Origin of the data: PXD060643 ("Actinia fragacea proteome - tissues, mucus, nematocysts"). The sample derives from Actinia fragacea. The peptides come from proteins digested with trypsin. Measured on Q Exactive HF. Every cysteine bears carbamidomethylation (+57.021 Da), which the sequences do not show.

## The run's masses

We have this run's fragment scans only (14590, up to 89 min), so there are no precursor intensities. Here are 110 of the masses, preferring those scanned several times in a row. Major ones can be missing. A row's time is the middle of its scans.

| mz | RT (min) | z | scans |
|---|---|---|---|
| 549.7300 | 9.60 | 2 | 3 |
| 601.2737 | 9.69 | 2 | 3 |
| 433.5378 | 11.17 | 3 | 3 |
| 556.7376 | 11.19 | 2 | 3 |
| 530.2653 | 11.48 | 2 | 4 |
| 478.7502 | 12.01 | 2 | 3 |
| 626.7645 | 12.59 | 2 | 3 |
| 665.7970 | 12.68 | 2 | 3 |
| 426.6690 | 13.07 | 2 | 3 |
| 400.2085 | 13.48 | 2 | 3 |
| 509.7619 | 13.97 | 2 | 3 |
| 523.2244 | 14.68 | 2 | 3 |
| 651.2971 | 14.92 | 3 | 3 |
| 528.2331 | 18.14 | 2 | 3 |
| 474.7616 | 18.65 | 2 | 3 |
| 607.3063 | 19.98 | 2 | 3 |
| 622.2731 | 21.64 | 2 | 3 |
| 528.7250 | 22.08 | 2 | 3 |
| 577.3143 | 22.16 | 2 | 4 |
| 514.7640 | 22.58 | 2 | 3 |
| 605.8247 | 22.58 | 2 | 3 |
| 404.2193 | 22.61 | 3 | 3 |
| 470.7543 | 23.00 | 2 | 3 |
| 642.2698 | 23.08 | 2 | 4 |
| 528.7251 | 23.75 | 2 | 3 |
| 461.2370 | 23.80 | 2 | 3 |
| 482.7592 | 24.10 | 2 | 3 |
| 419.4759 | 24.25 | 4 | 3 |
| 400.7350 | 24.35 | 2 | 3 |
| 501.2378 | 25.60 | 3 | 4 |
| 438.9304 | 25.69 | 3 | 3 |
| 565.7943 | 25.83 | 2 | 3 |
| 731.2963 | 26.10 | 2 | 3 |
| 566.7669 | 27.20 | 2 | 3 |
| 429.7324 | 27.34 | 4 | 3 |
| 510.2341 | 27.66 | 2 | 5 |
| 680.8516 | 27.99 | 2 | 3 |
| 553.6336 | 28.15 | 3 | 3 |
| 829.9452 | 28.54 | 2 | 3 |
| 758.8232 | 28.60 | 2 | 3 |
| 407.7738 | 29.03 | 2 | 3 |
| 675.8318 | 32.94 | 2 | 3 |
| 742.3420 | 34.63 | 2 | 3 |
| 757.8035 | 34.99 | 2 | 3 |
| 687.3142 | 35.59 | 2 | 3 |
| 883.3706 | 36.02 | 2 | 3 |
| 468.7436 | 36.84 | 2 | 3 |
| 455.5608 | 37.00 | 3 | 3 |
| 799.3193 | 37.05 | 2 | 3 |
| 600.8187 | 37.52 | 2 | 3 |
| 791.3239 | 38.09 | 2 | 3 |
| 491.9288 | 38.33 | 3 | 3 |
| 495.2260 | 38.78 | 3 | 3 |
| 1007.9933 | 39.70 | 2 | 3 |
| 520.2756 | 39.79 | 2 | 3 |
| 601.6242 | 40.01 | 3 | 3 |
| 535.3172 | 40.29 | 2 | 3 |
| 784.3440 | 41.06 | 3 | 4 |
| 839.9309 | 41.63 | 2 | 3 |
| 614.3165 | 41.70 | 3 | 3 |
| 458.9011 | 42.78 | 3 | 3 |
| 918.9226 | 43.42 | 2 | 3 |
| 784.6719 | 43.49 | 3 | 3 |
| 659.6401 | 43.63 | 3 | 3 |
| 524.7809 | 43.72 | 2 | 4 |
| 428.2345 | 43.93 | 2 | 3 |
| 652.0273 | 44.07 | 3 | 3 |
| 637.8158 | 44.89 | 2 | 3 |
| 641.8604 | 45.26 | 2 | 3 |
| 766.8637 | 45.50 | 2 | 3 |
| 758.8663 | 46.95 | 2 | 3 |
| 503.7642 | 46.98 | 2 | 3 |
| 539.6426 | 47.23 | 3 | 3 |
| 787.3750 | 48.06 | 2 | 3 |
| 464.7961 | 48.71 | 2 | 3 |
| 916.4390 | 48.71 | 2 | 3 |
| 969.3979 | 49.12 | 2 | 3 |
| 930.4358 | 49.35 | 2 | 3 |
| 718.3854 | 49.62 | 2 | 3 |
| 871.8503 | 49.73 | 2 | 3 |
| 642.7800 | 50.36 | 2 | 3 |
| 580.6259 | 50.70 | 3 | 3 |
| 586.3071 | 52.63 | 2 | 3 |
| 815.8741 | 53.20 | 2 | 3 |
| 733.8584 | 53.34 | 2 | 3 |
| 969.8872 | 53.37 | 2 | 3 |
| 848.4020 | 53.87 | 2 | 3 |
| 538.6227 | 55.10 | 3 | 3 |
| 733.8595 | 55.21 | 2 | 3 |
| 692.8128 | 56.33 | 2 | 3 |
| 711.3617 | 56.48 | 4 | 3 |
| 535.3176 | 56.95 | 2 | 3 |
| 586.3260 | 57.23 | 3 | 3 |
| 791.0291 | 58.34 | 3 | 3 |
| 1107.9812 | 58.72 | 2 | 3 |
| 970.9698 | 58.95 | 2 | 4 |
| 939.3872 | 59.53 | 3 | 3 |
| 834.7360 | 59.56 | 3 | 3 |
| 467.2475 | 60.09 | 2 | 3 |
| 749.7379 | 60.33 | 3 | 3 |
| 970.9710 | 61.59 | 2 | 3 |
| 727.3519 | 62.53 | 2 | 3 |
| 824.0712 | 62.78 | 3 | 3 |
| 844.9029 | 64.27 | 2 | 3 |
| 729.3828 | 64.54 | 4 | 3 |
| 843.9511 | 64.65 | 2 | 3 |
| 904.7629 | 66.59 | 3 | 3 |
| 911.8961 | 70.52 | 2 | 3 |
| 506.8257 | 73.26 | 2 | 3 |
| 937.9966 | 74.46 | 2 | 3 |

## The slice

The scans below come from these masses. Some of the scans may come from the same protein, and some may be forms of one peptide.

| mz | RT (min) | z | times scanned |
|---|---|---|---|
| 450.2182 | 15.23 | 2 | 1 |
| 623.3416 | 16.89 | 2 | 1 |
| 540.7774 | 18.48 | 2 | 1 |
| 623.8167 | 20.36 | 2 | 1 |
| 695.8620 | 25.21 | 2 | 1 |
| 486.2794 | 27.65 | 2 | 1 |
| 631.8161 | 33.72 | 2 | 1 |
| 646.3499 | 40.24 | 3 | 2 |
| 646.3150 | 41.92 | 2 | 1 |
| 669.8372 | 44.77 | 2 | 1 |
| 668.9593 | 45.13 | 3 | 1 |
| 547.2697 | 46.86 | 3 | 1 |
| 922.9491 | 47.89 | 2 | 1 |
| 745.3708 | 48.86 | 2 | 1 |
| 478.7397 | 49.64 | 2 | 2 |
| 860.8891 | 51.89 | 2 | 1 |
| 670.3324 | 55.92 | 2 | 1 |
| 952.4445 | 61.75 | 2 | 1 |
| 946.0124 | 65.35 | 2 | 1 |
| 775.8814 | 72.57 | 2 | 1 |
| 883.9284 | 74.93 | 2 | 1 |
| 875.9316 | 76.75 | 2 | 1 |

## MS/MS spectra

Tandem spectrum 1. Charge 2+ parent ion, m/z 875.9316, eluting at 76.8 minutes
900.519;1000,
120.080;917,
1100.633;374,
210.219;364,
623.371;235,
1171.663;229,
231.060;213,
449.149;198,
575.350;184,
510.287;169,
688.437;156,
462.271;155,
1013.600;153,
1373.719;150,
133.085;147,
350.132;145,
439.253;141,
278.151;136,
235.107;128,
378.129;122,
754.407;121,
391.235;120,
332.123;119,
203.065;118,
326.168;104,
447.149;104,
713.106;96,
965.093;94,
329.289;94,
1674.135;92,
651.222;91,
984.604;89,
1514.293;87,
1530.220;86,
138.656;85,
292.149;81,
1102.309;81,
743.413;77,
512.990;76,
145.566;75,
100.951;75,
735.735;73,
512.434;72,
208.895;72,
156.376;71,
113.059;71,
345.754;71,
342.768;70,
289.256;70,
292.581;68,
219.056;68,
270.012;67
Proposed peptide: DDFSDASLPDILALMK
P(correct): 0.99
Protein: Alpha-actinin-1-like (LOC116297027, A0A6P8HXB0, Actinia tenebrosa)
Matched peaks: 120.08 -> Imm-F; 203.07 -> a2; 231.06 -> b2; 235.11 -> int. FS; 278.15 -> y2; 326.17 -> int. LPD; 350.13 -> a3; 378.13 -> b3; 391.24 -> y3; 439.25 -> int. LPDI; 447.15 -> b4-18; 462.27 -> y4; 510.29 -> int. PDILA; 575.35 -> y5; 623.37 -> int. PDILAL; 651.22 -> b6; 688.44 -> y6; 900.52 -> y8; 1013.60 -> y9; 1100.63 -> y10; 1171.66 -> y11; 1373.72 -> y13

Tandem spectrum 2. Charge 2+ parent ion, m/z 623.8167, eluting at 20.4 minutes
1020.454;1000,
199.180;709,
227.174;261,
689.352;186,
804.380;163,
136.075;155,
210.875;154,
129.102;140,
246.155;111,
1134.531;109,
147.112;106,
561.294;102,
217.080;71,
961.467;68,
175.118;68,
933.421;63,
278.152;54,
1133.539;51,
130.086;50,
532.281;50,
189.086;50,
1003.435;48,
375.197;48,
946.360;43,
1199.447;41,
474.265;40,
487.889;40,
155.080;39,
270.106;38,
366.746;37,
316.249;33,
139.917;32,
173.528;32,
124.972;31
Proposed peptide: IISEDQSVEAR
P(correct): 0.99
Protein: Dynein heavy chain, cytoplasmic (LOC116299720, A0A6P8I8B9, Actinia tenebrosa)
Matched peaks: 175.12 -> y1; 189.09 -> int. SE-28; 199.18 -> a2; 217.08 -> int. SE; 227.17 -> b2; 246.16 -> y2; 375.20 -> y3; 474.27 -> y4; 561.29 -> y5; 689.35 -> y6; 804.38 -> y7; 933.42 -> y8; 1003.44 -> y9-17; 1020.45 -> y9; 1133.54 -> y10

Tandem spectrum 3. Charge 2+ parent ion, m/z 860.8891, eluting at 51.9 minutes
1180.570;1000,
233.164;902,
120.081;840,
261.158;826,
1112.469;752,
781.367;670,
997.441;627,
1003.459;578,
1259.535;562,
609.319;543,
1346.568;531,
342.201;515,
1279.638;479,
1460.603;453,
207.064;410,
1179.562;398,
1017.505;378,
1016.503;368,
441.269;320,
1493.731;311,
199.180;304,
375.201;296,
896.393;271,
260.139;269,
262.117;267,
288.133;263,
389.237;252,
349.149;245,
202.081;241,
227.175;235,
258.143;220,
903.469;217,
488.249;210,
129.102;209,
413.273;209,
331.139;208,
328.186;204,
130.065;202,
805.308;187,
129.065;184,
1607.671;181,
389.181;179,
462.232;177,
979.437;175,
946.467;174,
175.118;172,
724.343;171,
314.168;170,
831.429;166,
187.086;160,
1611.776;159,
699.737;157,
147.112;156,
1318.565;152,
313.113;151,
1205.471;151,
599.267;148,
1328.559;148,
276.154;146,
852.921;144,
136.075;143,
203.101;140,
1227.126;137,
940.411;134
Proposed peptide: IFNSFDTDGN(deam)GYIEK
P(correct): 0.99
Protein: Calbindin-32-like isoform X1 (LOC116306424, A0A6P8J2P9, Actinia tenebrosa)
Matched peaks: 120.08 -> Imm-F; 129.10 -> y1-18; 136.08 -> Imm-Y; 147.11 -> y1; 202.08 -> int. NS; 233.16 -> a2; 258.14 -> y2-18; 261.16 -> b2; 262.12 -> int. FN; 276.15 -> y2; 331.14 -> int. FNS-18; 349.15 -> int. FNS; 375.20 -> b3; 389.24 -> y3; 462.23 -> b4; 609.32 -> y5; 724.34 -> y6; 781.37 -> y7; 896.39 -> y8; 979.44 -> y9-18; 997.44 -> y9; 1259.54 -> y11; 1328.56 -> y12-18; 1346.57 -> y12; 1460.60 -> y13; 1607.67 -> y14

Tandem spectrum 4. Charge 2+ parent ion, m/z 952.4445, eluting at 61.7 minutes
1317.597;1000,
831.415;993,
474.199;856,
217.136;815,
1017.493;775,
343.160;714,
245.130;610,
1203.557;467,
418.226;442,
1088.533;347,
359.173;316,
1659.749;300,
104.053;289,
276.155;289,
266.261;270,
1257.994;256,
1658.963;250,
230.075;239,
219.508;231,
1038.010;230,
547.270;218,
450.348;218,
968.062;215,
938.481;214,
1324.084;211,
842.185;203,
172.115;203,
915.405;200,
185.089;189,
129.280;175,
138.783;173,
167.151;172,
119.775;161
Proposed peptide: MINDINDAWGNLEAAEK
P(correct): 0.99
Protein: Alpha-actinin-1-like (LOC116297027, A0A6P8HXB0, Actinia tenebrosa)
Matched peaks: 104.05 -> Imm-M; 217.14 -> a2; 230.08 -> int. ND; 245.13 -> b2; 276.16 -> y2; 343.16 -> int. IND; 359.17 -> b3; 418.23 -> y4; 474.20 -> b4; 547.27 -> y5; 831.42 -> y8; 1017.49 -> y9; 1088.53 -> y10; 1203.56 -> y11; 1317.60 -> y12; 1659.75 -> y15

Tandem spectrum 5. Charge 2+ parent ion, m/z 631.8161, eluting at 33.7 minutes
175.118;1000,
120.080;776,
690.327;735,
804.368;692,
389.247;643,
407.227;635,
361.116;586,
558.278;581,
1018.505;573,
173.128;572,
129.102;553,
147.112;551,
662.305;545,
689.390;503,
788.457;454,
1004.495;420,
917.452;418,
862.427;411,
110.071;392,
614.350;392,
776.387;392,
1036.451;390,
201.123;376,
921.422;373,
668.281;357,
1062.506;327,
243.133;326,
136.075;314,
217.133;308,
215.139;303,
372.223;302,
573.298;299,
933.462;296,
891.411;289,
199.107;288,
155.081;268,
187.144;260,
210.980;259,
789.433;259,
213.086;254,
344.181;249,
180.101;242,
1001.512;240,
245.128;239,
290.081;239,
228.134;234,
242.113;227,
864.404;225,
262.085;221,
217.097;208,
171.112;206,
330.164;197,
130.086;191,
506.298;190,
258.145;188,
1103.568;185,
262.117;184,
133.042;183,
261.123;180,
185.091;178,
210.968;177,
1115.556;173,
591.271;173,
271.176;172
Proposed peptide: FPTINPSTEEK
P(correct): 0.99
Protein: Retinal dehydrogenase 1-like (LOC116308659, A0A6P8J5M4, Actinia tenebrosa)
Matched peaks: 120.08 -> Imm-F; 129.10 -> y1-18; 130.09 -> y1-17; 147.11 -> y1; 217.13 -> a2; 245.13 -> b2; 258.15 -> y2-18; 558.28 -> y10^2+; 573.30 -> b5; 690.33 -> y6; 804.37 -> y7; 917.45 -> y8; 1018.51 -> y9; 1115.56 -> y10

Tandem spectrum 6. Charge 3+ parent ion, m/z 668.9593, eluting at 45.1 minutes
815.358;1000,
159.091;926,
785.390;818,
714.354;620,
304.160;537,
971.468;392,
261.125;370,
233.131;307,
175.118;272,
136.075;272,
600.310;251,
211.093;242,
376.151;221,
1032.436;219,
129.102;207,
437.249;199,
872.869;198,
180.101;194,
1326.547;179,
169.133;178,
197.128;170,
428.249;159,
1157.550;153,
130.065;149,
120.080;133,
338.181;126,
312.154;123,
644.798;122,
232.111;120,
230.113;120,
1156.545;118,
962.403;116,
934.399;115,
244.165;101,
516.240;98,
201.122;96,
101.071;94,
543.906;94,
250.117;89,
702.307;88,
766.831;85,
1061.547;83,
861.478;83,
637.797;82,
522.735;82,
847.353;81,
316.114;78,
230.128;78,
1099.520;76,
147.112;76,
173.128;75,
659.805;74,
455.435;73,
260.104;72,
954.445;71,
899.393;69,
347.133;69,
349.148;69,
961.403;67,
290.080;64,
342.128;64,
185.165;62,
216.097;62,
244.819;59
Proposed peptide: unknown

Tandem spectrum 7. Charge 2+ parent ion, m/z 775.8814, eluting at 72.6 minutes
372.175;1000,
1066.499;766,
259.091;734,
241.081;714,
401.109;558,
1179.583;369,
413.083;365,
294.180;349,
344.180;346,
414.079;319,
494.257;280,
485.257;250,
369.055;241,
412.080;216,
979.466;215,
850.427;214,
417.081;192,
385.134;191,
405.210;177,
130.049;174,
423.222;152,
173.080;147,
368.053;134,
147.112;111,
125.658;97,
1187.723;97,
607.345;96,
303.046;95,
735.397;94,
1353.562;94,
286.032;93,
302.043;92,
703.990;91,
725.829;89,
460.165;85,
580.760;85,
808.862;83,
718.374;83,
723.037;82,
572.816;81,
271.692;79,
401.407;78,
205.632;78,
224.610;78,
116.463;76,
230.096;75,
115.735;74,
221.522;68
Proposed peptide: (ac)-SELLSEDQIAEFK
P(correct): 0.99
Protein: Calmodulin-like protein 12 (LOC116309061, A0A6P8J6M5, Actinia tenebrosa)
Matched peaks: 130.05 -> b1; 147.11 -> y1; 241.08 -> b2-18; 259.09 -> b2; 294.18 -> y2; 344.18 -> a3; 372.18 -> b3; 405.21 -> y3-18; 423.22 -> y3; 460.17 -> int. SEDQ; 485.26 -> b4; 494.26 -> y4; 607.35 -> y5; 718.37 -> y6-17; 735.40 -> y6; 850.43 -> y7; 979.47 -> y8; 1066.50 -> y9; 1179.58 -> y10

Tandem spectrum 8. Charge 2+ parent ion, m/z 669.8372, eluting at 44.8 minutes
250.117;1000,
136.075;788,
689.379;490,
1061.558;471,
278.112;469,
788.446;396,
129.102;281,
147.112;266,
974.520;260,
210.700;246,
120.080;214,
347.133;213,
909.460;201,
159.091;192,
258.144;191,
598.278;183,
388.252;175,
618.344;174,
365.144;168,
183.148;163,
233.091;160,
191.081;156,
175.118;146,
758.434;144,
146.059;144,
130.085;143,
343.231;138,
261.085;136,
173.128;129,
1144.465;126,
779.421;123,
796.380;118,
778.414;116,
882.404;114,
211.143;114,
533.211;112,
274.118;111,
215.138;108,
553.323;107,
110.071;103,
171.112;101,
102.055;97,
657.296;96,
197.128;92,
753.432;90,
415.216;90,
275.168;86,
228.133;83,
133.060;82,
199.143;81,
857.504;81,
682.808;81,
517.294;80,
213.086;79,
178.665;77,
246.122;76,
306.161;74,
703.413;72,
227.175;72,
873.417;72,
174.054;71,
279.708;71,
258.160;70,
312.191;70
Proposed peptide: NYSWVATEIQK
P(correct): 0.99
Protein: Multifunctional protein ADE2-like (LOC116293642, A0A6P8HPG3, Actinia tenebrosa)
Matched peaks: 102.06 -> Imm-E; 129.10 -> y1-18; 130.09 -> y1-17; 136.08 -> Imm-Y; 147.11 -> y1; 159.09 -> Imm-W; 171.11 -> int. VA; 246.12 -> int. SW-28; 250.12 -> a2; 258.14 -> y2-17; 261.09 -> b2-17; 274.12 -> int. SW; 275.17 -> y2; 278.11 -> b2; 347.13 -> b3-18; 365.14 -> b3; 388.25 -> y3; 415.22 -> int. ATEI; 517.29 -> y4; 533.21 -> b4-18; 618.34 -> y5; 689.38 -> y6; 788.45 -> y7; 974.52 -> y8; 1061.56 -> y9

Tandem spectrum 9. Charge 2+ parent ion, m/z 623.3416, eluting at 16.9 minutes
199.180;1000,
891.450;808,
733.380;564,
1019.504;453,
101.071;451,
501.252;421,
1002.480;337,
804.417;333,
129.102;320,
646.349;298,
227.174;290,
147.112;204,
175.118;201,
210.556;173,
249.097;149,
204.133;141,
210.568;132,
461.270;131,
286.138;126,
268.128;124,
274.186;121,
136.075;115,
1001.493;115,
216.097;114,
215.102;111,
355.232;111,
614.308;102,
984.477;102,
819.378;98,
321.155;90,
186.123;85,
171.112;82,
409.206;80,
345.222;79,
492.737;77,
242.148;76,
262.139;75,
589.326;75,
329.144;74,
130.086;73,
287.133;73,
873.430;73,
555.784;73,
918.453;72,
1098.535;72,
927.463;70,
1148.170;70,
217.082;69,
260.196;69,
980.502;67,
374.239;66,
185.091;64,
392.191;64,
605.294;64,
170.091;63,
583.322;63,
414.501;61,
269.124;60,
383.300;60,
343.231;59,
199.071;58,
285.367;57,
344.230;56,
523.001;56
Proposed peptide: LIQSASGQSNLK
P(correct): 0.99
Protein: Retinal dehydrogenase 1-like (LOC116308659, A0A6P8J5M4, Actinia tenebrosa)
Matched peaks: 101.07 -> Imm-Q; 129.10 -> y1-18; 130.09 -> y1-17; 147.11 -> y1; 199.18 -> a2; 216.10 -> int. QS; 227.17 -> b2; 242.15 -> int. IQ; 260.20 -> y2; 269.12 -> int. QSA-18; 287.13 -> int. QSA; 355.23 -> b3; 374.24 -> y3; 461.27 -> y4; 501.25 -> y10-18^2+; 589.33 -> y5; 646.35 -> y6; 733.38 -> y7; 804.42 -> y8; 891.45 -> y9; 1001.49 -> y10-18; 1002.48 -> y10-17; 1019.50 -> y10

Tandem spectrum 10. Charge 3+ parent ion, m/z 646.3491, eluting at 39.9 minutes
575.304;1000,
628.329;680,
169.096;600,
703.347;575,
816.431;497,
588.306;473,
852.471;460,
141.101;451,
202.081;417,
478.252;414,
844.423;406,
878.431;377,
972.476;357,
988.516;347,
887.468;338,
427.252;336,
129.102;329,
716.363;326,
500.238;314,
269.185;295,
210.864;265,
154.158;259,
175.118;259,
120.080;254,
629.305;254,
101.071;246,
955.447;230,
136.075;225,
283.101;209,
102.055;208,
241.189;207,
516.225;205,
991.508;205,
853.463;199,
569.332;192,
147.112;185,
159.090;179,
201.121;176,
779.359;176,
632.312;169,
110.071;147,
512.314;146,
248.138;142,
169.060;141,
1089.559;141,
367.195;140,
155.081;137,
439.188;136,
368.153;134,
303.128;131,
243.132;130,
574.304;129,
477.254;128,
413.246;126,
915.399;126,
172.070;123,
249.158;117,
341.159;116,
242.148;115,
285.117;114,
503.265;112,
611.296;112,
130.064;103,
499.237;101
Proposed peptide: KANVVGPWIQQQGENLR
P(correct): 0.99
Protein: Alpha-actinin-1-like (LOC116297027, A0A6P8HXB0, Actinia tenebrosa)
Matched peaks: 101.07 -> Imm-Q; 102.06 -> Imm-E; 159.09 -> Imm-W; 175.12 -> y1; 341.16 -> int. GPW; 413.25 -> b4; 512.31 -> b5; 569.33 -> b6; 588.31 -> y5; 716.36 -> y6; 844.42 -> y7; 852.47 -> b8; 955.45 -> y8-17; 972.48 -> y8

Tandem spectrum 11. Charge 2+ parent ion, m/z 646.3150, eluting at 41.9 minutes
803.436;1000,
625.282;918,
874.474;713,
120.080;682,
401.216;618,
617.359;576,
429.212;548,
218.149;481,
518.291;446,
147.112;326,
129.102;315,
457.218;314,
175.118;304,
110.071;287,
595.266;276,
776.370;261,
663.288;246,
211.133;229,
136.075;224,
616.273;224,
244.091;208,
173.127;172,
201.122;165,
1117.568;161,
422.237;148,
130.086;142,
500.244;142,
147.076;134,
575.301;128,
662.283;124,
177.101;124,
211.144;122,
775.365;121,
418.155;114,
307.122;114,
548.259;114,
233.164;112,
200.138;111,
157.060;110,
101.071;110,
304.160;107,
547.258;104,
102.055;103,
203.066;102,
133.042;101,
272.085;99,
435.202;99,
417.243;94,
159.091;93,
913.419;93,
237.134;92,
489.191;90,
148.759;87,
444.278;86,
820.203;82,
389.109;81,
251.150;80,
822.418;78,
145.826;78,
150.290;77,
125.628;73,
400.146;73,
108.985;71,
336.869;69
Proposed peptide: SSDQAWVTLER
P(correct): 0.99
Protein: Dynein heavy chain, cytoplasmic (LOC116299720, A0A6P8I8B9, Actinia tenebrosa)
Matched peaks: 101.07 -> Imm-Q; 102.06 -> Imm-E; 147.08 -> a2; 157.06 -> b2-18; 159.09 -> Imm-W; 175.12 -> y1; 272.09 -> b3-18; 304.16 -> y2; 400.15 -> b4-18; 417.24 -> y3; 418.16 -> b4; 489.19 -> b5; 518.29 -> y4; 617.36 -> y5; 803.44 -> y6; 874.47 -> y7; 1117.57 -> y9

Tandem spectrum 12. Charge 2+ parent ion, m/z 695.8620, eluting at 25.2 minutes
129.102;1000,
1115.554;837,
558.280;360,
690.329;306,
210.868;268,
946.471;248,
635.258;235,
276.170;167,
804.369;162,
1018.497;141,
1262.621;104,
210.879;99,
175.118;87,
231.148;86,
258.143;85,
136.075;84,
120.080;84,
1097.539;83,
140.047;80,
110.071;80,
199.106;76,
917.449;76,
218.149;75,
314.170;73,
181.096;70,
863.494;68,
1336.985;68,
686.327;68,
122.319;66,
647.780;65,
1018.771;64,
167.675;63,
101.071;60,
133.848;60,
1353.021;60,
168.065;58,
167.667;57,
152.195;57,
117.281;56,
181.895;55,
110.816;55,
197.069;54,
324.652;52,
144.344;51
Relative to scan 5, the neutral mass is about 128.09 Da heavier. Recurring here: that scan's y6, y7, y8 and y9.
Proposed peptide: KFPTINPSTEEK
P(correct): 0.99
Protein: Retinal dehydrogenase 1-like (LOC116308659, A0A6P8J5M4, Actinia tenebrosa)
Matched peaks: 120.08 -> Imm-F; 129.10 -> y1-18; 258.14 -> y2-18; 276.17 -> b2; 558.28 -> b10^2+; 690.33 -> y6; 804.37 -> y7; 917.45 -> y8; 1018.50 -> y9; 1097.54 -> y10-18; 1115.55 -> b10; 1262.62 -> y11

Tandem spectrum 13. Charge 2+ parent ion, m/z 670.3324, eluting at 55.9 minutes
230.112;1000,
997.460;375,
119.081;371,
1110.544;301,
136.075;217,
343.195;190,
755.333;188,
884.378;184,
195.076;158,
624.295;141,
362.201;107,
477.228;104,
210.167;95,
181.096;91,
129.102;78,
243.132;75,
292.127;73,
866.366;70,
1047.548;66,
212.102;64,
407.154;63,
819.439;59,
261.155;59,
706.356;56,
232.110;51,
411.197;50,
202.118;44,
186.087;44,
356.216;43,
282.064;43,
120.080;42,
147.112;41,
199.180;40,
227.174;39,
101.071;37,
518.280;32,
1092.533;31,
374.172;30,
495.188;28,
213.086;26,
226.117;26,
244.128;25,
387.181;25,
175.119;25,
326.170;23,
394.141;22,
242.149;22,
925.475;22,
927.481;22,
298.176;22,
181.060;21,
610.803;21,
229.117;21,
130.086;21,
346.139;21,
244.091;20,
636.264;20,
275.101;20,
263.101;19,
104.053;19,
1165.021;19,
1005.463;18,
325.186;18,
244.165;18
Proposed peptide: TQILEMFDTNK
P(correct): 0.99
Protein: Calbindin-32-like isoform X1 (LOC116306424, A0A6P8J2P9, Actinia tenebrosa)
Matched peaks: 101.07 -> Imm-Q; 104.05 -> Imm-M; 120.08 -> Imm-F; 129.10 -> y1-18; 130.09 -> y1-17; 147.11 -> y1; 199.18 -> int. IL-28; 202.12 -> a2; 212.10 -> b2-18; 213.09 -> b2-17; 227.17 -> int. IL; 230.11 -> b2; 242.15 -> int. QI; 243.13 -> int. LE; 244.13 -> y2-17; 261.16 -> y2; 263.10 -> int. FD; 325.19 -> b3-18; 326.17 -> b3-17; 343.20 -> b3; 356.22 -> int. ILE; 362.20 -> y3; 374.17 -> int. LEM; 394.14 -> int. MFD; 477.23 -> y4; 495.19 -> int. MFDT; 610.80 -> y10-18^2+; 624.30 -> y5; 755.33 -> y6; 866.37 -> y7-18; 884.38 -> y7; 997.46 -> y8; 1092.53 -> y9-18; 1110.54 -> y9

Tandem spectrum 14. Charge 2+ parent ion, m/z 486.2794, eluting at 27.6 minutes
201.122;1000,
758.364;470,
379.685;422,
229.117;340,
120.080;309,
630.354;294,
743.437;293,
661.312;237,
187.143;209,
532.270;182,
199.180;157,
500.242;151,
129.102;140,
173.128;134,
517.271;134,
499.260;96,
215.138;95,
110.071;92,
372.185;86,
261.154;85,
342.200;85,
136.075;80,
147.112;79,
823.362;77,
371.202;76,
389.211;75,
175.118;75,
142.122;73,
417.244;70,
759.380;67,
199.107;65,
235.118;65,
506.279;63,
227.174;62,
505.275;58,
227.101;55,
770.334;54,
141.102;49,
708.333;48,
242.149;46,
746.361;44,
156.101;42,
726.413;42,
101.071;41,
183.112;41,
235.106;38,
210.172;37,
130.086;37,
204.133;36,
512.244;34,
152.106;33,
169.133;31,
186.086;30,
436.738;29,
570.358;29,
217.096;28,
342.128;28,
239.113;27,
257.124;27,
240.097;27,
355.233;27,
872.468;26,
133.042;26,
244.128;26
Proposed peptide: DILLQQNK
P(correct): 0.99
Protein: Calbindin-32-like isoform X1 (LOC116306424, A0A6P8J2P9, Actinia tenebrosa)
Matched peaks: 101.07 -> Imm-Q; 129.10 -> y1-18; 130.09 -> y1-17; 147.11 -> y1; 201.12 -> a2; 229.12 -> b2; 244.13 -> y2-17; 261.15 -> y2; 342.20 -> b3; 355.23 -> int. LLQ; 371.20 -> y3-18; 372.19 -> y3-17; 389.21 -> y3; 499.26 -> y4-18; 500.24 -> y4-17; 517.27 -> y4; 630.35 -> y5; 726.41 -> y6-17; 743.44 -> y6
Apparently also in the isolation window: LTPEDIER (2+), giving 175.12 -> y1; 215.14 -> b2; 417.24 -> y3; 532.27 -> y4; 661.31 -> y5; 758.36 -> y6

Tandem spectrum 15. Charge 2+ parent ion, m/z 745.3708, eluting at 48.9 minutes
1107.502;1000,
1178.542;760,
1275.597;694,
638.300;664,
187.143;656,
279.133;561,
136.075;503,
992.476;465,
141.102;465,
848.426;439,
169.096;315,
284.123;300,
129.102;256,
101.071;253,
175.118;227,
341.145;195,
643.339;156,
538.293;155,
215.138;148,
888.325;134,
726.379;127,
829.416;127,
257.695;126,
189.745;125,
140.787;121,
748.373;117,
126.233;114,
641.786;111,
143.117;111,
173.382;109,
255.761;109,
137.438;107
Proposed peptide: TIPADGSYFVYTR
P(correct): 0.99
Protein: Retinal dehydrogenase 1-like (LOC116308659, A0A6P8J5M4, Actinia tenebrosa)
Matched peaks: 136.08 -> Imm-Y; 141.10 -> int. PA-28; 169.10 -> int. PA; 175.12 -> y1; 187.14 -> a2; 215.14 -> b2; 284.12 -> int. PAD; 341.15 -> int. PADG; 538.29 -> y4; 638.30 -> y11^2+; 848.43 -> y6; 992.48 -> y8; 1107.50 -> y9; 1178.54 -> y10; 1275.60 -> y11

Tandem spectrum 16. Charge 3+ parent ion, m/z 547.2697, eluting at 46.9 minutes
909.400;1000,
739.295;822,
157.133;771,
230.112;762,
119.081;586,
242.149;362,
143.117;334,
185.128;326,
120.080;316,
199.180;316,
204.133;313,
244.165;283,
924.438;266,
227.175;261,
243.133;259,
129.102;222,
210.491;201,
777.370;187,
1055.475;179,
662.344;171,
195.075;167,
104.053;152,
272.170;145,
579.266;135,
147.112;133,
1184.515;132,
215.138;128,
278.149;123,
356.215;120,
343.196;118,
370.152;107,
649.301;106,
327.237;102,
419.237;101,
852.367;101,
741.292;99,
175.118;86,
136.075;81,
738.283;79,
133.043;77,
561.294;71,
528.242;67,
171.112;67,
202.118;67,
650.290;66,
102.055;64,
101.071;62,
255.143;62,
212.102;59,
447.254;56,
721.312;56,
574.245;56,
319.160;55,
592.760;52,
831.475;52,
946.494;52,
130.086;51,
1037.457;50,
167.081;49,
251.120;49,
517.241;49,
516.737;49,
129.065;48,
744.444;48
Compared with scan 13, this peptide measures about 300.14 Da heavier. Recurring here: scan 13's b2, b3 and y1. Shifted by that mass: scan 13's y2 to 561.29 (y5 here), y3 to 662.34 (y6 here), y4 to 777.37 (y7 here), y5 to 924.44 (y8 here), y6 to 1055.48 (y9 here).
Proposed peptide: TQILEMFDTNKDGK
P(correct): 0.99
Protein: Calbindin-32-like isoform X1 (LOC116306424, A0A6P8J2P9, Actinia tenebrosa)
Matched peaks: 101.07 -> Imm-Q; 102.06 -> Imm-E; 104.05 -> Imm-M; 120.08 -> Imm-F; 129.10 -> y1-18; 130.09 -> y1-17; 147.11 -> y1; 202.12 -> a2; 204.13 -> y2; 212.10 -> b2-18; 230.11 -> b2; 319.16 -> y3; 343.20 -> b3; 356.22 -> int. ILE; 447.25 -> y4; 528.24 -> y9^2+; 561.29 -> y5; 592.76 -> y10^2+; 649.30 -> y11^2+; 662.34 -> y6; 777.37 -> y7; 924.44 -> y8; 1037.46 -> y9-18; 1055.48 -> y9; 1184.52 -> y10

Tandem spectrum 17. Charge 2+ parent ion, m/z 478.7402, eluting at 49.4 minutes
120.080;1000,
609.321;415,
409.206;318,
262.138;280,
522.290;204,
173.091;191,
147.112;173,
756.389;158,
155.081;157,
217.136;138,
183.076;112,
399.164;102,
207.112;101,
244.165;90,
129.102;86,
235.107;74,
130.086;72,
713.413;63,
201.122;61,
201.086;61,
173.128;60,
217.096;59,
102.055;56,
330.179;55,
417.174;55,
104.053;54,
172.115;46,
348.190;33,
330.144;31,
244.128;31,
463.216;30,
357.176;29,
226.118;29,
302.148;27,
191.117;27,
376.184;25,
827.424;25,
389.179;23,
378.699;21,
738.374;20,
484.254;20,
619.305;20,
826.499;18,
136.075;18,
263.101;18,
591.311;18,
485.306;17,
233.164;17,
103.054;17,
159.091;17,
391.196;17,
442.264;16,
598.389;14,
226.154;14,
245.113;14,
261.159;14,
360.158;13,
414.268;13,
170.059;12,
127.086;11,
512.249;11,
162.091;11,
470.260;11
Proposed peptide: EAFSLFDK
P(correct): 0.98
Protein: Calmodulin-like protein 12 (LOC116309061, A0A6P8J6M5, Actinia tenebrosa)
Matched peaks: 102.06 -> a1; 120.08 -> Imm-F; 129.10 -> y1-18; 130.09 -> y1-17; 147.11 -> y1; 173.09 -> a2; 173.13 -> int. SL-28; 183.08 -> b2-18; 201.09 -> b2; 201.12 -> int. SL; 207.11 -> int. FS-28; 217.10 -> int. FS-18; 233.16 -> int. LF-28; 235.11 -> int. FS; 244.13 -> y2-18; 245.11 -> y2-17; 261.16 -> int. LF; 262.14 -> y2; 263.10 -> int. FD; 330.14 -> b3-18; 330.18 -> int. FSL-18; 348.19 -> int. FSL; 376.18 -> int. LFD; 378.70 -> y6^2+; 391.20 -> y3-18; 409.21 -> y3; 417.17 -> b4-18; 463.22 -> int. SLFD; 522.29 -> y4; 591.31 -> y5-18; 609.32 -> y5; 738.37 -> y6-18; 756.39 -> y6; 827.42 -> y7

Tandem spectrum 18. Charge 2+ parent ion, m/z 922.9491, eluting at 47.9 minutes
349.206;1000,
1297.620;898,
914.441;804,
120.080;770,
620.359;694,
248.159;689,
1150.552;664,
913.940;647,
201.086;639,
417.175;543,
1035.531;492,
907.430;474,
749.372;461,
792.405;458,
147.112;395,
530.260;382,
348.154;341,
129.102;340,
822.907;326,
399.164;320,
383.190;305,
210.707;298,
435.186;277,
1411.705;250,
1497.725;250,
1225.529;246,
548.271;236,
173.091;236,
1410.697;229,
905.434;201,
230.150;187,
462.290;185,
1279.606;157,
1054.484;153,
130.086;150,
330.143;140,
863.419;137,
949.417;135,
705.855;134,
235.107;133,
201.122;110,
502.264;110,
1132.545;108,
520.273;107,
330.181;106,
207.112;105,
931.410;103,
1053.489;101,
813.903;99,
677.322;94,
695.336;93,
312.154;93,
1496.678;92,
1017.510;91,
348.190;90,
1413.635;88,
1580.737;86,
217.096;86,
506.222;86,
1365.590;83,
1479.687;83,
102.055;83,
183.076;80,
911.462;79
Relative to scan 17, this peptide measures about 888.42 Da heavier. Recurring here: scan 17's b2 and y1. Shifted by that mass, divided by the ion's charge: that scan's y2 to 1150.55 (y11 here), y3 to 1297.62 (y12 here), y4 to 1410.70 (y13 here), y5 to 1497.73 (y14 here), y6^2+ to 822.91 (y15^2+ here).
Proposed peptide: EAFSLFDKDGDGTITTK
P(correct): 0.99
Protein: Calmodulin-like protein 12 (LOC116309061, A0A6P8J6M5, Actinia tenebrosa)
Matched peaks: 102.06 -> a1; 120.08 -> Imm-F; 129.10 -> y1-18; 130.09 -> y1-17; 147.11 -> y1; 173.09 -> a2; 183.08 -> b2-18; 201.09 -> b2; 201.12 -> int. SL; 207.11 -> int. FS-28; 217.10 -> int. FS-18; 230.15 -> y2-18; 235.11 -> int. FS; 248.16 -> y2; 330.14 -> b3-18; 330.18 -> int. FSL-18; 348.15 -> b3; 348.19 -> int. FSL; 349.21 -> y3; 417.18 -> b4-18; 435.19 -> b4; 462.29 -> y4; 506.22 -> int. FDKD; 520.27 -> a5; 530.26 -> b5-18; 548.27 -> b5; 620.36 -> y6; 677.32 -> b6-18; 695.34 -> b6; 705.86 -> y13^2+; 749.37 -> y14^2+; 792.41 -> y8; 813.90 -> y15-18^2+; 822.91 -> y15^2+; 907.43 -> y9; 913.94 -> parent-18^2+; 914.44 -> parent-17^2+; 1017.51 -> y10-18; 1035.53 -> y10; 1053.49 -> b9; 1132.55 -> y11-18; 1150.55 -> y11; 1225.53 -> b11; 1279.61 -> y12-18; 1297.62 -> y12; 1365.59 -> b13-18; 1410.70 -> y13; 1411.71 -> y13 13C; 1496.68 -> b14; 1497.73 -> y14

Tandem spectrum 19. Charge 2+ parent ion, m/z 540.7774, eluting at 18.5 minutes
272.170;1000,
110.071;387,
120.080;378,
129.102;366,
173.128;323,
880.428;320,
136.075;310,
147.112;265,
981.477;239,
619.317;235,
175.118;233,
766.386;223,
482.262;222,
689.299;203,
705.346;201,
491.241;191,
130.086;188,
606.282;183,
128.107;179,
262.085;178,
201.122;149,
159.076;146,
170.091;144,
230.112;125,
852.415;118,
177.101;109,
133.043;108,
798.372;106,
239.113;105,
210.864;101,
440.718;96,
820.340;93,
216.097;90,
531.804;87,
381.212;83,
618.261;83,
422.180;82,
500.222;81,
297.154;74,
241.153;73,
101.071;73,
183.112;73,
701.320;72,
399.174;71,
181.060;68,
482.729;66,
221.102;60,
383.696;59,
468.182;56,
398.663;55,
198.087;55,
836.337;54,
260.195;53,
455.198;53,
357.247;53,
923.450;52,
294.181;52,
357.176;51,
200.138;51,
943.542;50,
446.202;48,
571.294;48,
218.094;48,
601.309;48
Proposed peptide: VTNFHTSFK
P(correct): 0.99
Protein: Alpha-actinin-1-like (LOC116297027, A0A6P8HXB0, Actinia tenebrosa)
Matched peaks: 110.07 -> Imm-H; 120.08 -> Imm-F; 129.10 -> y1-18; 130.09 -> y1-17; 147.11 -> y1; 173.13 -> a2; 183.11 -> b2-18; 201.12 -> b2; 294.18 -> y2; 297.15 -> b3-18; 381.21 -> y3; 383.70 -> y6^2+; 399.17 -> int. NFH; 440.72 -> y7^2+; 482.26 -> y4; 482.73 -> y8-17^2+; 491.24 -> y8^2+; 500.22 -> int. TNFH; 601.31 -> y5-18; 619.32 -> y5; 766.39 -> y6; 880.43 -> y7; 981.48 -> y8

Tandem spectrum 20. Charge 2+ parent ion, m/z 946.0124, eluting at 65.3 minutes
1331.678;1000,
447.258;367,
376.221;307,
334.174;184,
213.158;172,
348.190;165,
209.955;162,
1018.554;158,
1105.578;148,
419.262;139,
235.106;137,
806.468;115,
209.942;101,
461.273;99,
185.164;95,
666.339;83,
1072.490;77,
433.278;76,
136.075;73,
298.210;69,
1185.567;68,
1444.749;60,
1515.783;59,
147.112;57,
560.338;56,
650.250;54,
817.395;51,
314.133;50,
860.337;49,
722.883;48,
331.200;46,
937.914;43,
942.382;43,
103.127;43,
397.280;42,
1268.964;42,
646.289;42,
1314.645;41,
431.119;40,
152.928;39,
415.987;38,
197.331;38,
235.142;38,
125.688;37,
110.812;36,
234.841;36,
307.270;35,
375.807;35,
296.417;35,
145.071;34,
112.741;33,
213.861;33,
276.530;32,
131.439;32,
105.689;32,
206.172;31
Proposed peptide: IVYALPESPDGNYVLLK
P(correct): 0.99
Protein: Multifunctional protein ADE2-like (LOC116293642, A0A6P8HPG3, Actinia tenebrosa)
Matched peaks: 136.08 -> Imm-Y; 147.11 -> y1; 185.16 -> a2; 213.16 -> b2; 235.11 -> int. YA; 314.13 -> int. PES; 334.17 -> int. VYA; 348.19 -> int. YAL; 376.22 -> b3; 419.26 -> a4; 447.26 -> b4; 560.34 -> b5; 666.34 -> y12^2+; 722.88 -> y13^2+; 806.47 -> y7; 1018.55 -> y9; 1105.58 -> y10; 1314.65 -> y12-17; 1331.68 -> y12; 1444.75 -> y13; 1515.78 -> y14

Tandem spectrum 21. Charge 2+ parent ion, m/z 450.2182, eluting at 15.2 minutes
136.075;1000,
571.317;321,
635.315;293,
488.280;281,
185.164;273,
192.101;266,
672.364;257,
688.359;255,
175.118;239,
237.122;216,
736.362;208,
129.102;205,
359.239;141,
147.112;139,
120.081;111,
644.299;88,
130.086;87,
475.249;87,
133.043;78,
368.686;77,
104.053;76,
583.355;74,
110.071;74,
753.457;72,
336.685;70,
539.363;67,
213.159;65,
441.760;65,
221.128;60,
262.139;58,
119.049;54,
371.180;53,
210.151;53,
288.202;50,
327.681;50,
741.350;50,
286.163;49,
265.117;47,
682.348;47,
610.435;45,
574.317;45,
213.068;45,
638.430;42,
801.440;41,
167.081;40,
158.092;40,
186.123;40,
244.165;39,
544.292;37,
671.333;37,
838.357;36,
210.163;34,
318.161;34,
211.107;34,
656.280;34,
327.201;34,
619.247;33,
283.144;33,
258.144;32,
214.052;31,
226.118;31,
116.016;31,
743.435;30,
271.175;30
Proposed peptide: YTM(ox)EALR
P(correct): 0.99
Protein: Alpha-actinin-1-like (LOC116297027, A0A6P8HXB0, Actinia tenebrosa)
Matched peaks: 104.05 -> Imm-M; 136.08 -> Imm-Y; 158.09 -> y1-17; 175.12 -> y1; 237.12 -> a2; 265.12 -> b2; 271.18 -> y2-17; 286.16 -> y5-64^2+; 288.20 -> y2; 318.16 -> y5^2+; 336.69 -> y6-64^2+; 359.24 -> y3; 368.69 -> y6^2+; 488.28 -> y4; 571.32 -> y5-64; 635.32 -> y5; 672.36 -> y6-64; 736.36 -> y6

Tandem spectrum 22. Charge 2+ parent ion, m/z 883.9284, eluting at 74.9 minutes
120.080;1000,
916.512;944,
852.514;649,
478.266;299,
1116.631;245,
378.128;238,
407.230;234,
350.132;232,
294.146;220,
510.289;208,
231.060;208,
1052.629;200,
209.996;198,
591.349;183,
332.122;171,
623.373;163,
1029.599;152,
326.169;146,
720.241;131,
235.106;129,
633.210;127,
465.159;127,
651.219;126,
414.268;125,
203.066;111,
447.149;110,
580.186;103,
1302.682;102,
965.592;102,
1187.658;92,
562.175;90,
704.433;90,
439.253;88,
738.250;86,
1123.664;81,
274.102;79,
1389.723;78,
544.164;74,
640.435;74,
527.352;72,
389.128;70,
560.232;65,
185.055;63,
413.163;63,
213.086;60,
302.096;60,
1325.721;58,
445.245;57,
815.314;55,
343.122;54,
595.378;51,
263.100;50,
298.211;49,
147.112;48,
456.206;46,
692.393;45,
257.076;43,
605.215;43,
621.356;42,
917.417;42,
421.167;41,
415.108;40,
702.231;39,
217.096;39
Against scan 1, this peptide measures about 15.99 Da heavier. Recurring here: scan 1's b2, b3 and b6. Moved by the same mass: that scan's y2 to 294.15, y3 to 407.23, y4 to 478.27, y5 to 591.35, y6 to 704.43.
Proposed peptide: DDFSDASLPDILALM(ox)K
P(correct): 0.99
Protein: Alpha-actinin-1-like (LOC116297027, A0A6P8HXB0, Actinia tenebrosa)
Matched peaks: 120.08 -> Imm-F; 147.11 -> y1; 203.07 -> a2; 213.09 -> int. PD; 217.10 -> int. FS-18; 231.06 -> b2; 235.11 -> int. FS; 263.10 -> int. DF; 274.10 -> int. SDA; 294.15 -> y2; 298.21 -> int. ILA; 326.17 -> int. LPD; 350.13 -> a3; 378.13 -> b3; 407.23 -> y3; 414.27 -> y4-64; 421.17 -> int. FSDA; 439.25 -> int. LPDI; 445.25 -> int. LALM(ox); 447.15 -> b4-18; 465.16 -> b4; 478.27 -> y4; 510.29 -> int. PDILA; 527.35 -> y5-64; 562.18 -> b5-18; 580.19 -> b5; 591.35 -> y5; 623.37 -> int. PDILAL; 633.21 -> b6-18; 640.44 -> y6-64; 651.22 -> b6; 704.43 -> y6; 720.24 -> b7-18; 738.25 -> b7; 852.51 -> y8-64; 916.51 -> y8; 965.59 -> y9-64; 1029.60 -> y9; 1052.63 -> y10-64; 1116.63 -> y10; 1123.66 -> y11-64; 1187.66 -> y11; 1302.68 -> y12; 1325.72 -> y13-64; 1389.72 -> y13

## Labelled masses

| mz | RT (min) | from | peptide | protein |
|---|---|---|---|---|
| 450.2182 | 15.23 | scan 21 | YTM(ox)EALR | Alpha-actinin-1-like (A0A6P8HXB0) |
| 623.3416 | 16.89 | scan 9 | LIQSASGQSNLK | Retinal dehydrogenase 1-like (A0A6P8J5M4) |
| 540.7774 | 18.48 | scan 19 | VTNFHTSFK | Alpha-actinin-1-like (A0A6P8HXB0) |
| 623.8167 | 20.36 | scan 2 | IISEDQSVEAR | Dynein heavy chain, cytoplasmic (A0A6P8I8B9) |
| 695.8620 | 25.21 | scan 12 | KFPTINPSTEEK | Retinal dehydrogenase 1-like (A0A6P8J5M4) |
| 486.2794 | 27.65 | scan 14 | DILLQQNK | Calbindin-32-like isoform X1 (A0A6P8J2P9) |
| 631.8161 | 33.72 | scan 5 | FPTINPSTEEK | Retinal dehydrogenase 1-like (A0A6P8J5M4) |
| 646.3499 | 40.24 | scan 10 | KANVVGPWIQQQGENLR | Alpha-actinin-1-like (A0A6P8HXB0) |
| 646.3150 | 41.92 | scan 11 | SSDQAWVTLER | Dynein heavy chain, cytoplasmic (A0A6P8I8B9) |
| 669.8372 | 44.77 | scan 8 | NYSWVATEIQK | Multifunctional protein ADE2-like (A0A6P8HPG3) |
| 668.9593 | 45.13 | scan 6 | unknown | - |
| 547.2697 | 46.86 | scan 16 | TQILEMFDTNKDGK | Calbindin-32-like isoform X1 (A0A6P8J2P9) |
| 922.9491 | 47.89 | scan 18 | EAFSLFDKDGDGTITTK | Calmodulin-like protein 12 (A0A6P8J6M5) |
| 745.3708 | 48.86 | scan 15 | TIPADGSYFVYTR | Retinal dehydrogenase 1-like (A0A6P8J5M4) |
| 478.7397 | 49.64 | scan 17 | EAFSLFDK | Calmodulin-like protein 12 (A0A6P8J6M5) |
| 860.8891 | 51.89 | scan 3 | IFNSFDTDGN(deam)GYIEK | Calbindin-32-like isoform X1 (A0A6P8J2P9) |
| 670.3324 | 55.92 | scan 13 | TQILEMFDTNK | Calbindin-32-like isoform X1 (A0A6P8J2P9) |
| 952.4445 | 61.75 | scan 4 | MINDINDAWGNLEAAEK | Alpha-actinin-1-like (A0A6P8HXB0) |
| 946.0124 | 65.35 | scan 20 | IVYALPESPDGNYVLLK | Multifunctional protein ADE2-like (A0A6P8HPG3) |
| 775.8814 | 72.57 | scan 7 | (ac)-SELLSEDQIAEFK | Calmodulin-like protein 12 (A0A6P8J6M5) |
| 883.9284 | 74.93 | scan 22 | DDFSDASLPDILALM(ox)K | Alpha-actinin-1-like (A0A6P8HXB0) |
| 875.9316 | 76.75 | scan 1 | DDFSDASLPDILALMK | Alpha-actinin-1-like (A0A6P8HXB0) |

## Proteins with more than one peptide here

- Scans 1, 4, 10, 19, 21 and 22: 5 peptides of Alpha-actinin-1-like (LOC116297027, A0A6P8HXB0, Actinia tenebrosa). These scans cover residues 161-169, 355-371, 415-430, 626-642 and 696-702 of its 880 residues.
- Scans 2 and 11: 2 peptides of Dynein heavy chain, cytoplasmic (LOC116299720, A0A6P8I8B9, Actinia tenebrosa). These scans cover residues 1245-1255 and 2689-2699 of its 4667 residues.
- Scans 3, 13, 14 and 16: 4 peptides of Calbindin-32-like isoform X1 (LOC116306424, A0A6P8J2P9, Actinia tenebrosa). These scans cover residues 19-33, 222-229 and 243-256 of its 269 residues.
- Scans 5, 9, 12 and 15: 4 peptides of Retinal dehydrogenase 1-like (LOC116308659, A0A6P8J5M4, Actinia tenebrosa). These scans cover residues 32-43, 138-150 and 247-258 of its 495 residues.
- Scans 7, 17 and 18: 3 peptides of Calmodulin-like protein 12 (LOC116309061, A0A6P8J6M5, Actinia tenebrosa). These scans cover residues 2-31 of its 447 residues.
- Scans 8 and 20: 2 peptides of Multifunctional protein ADE2-like (LOC116293642, A0A6P8HPG3, Actinia tenebrosa). These scans cover residues 25-41 and 257-267 of its 432 residues.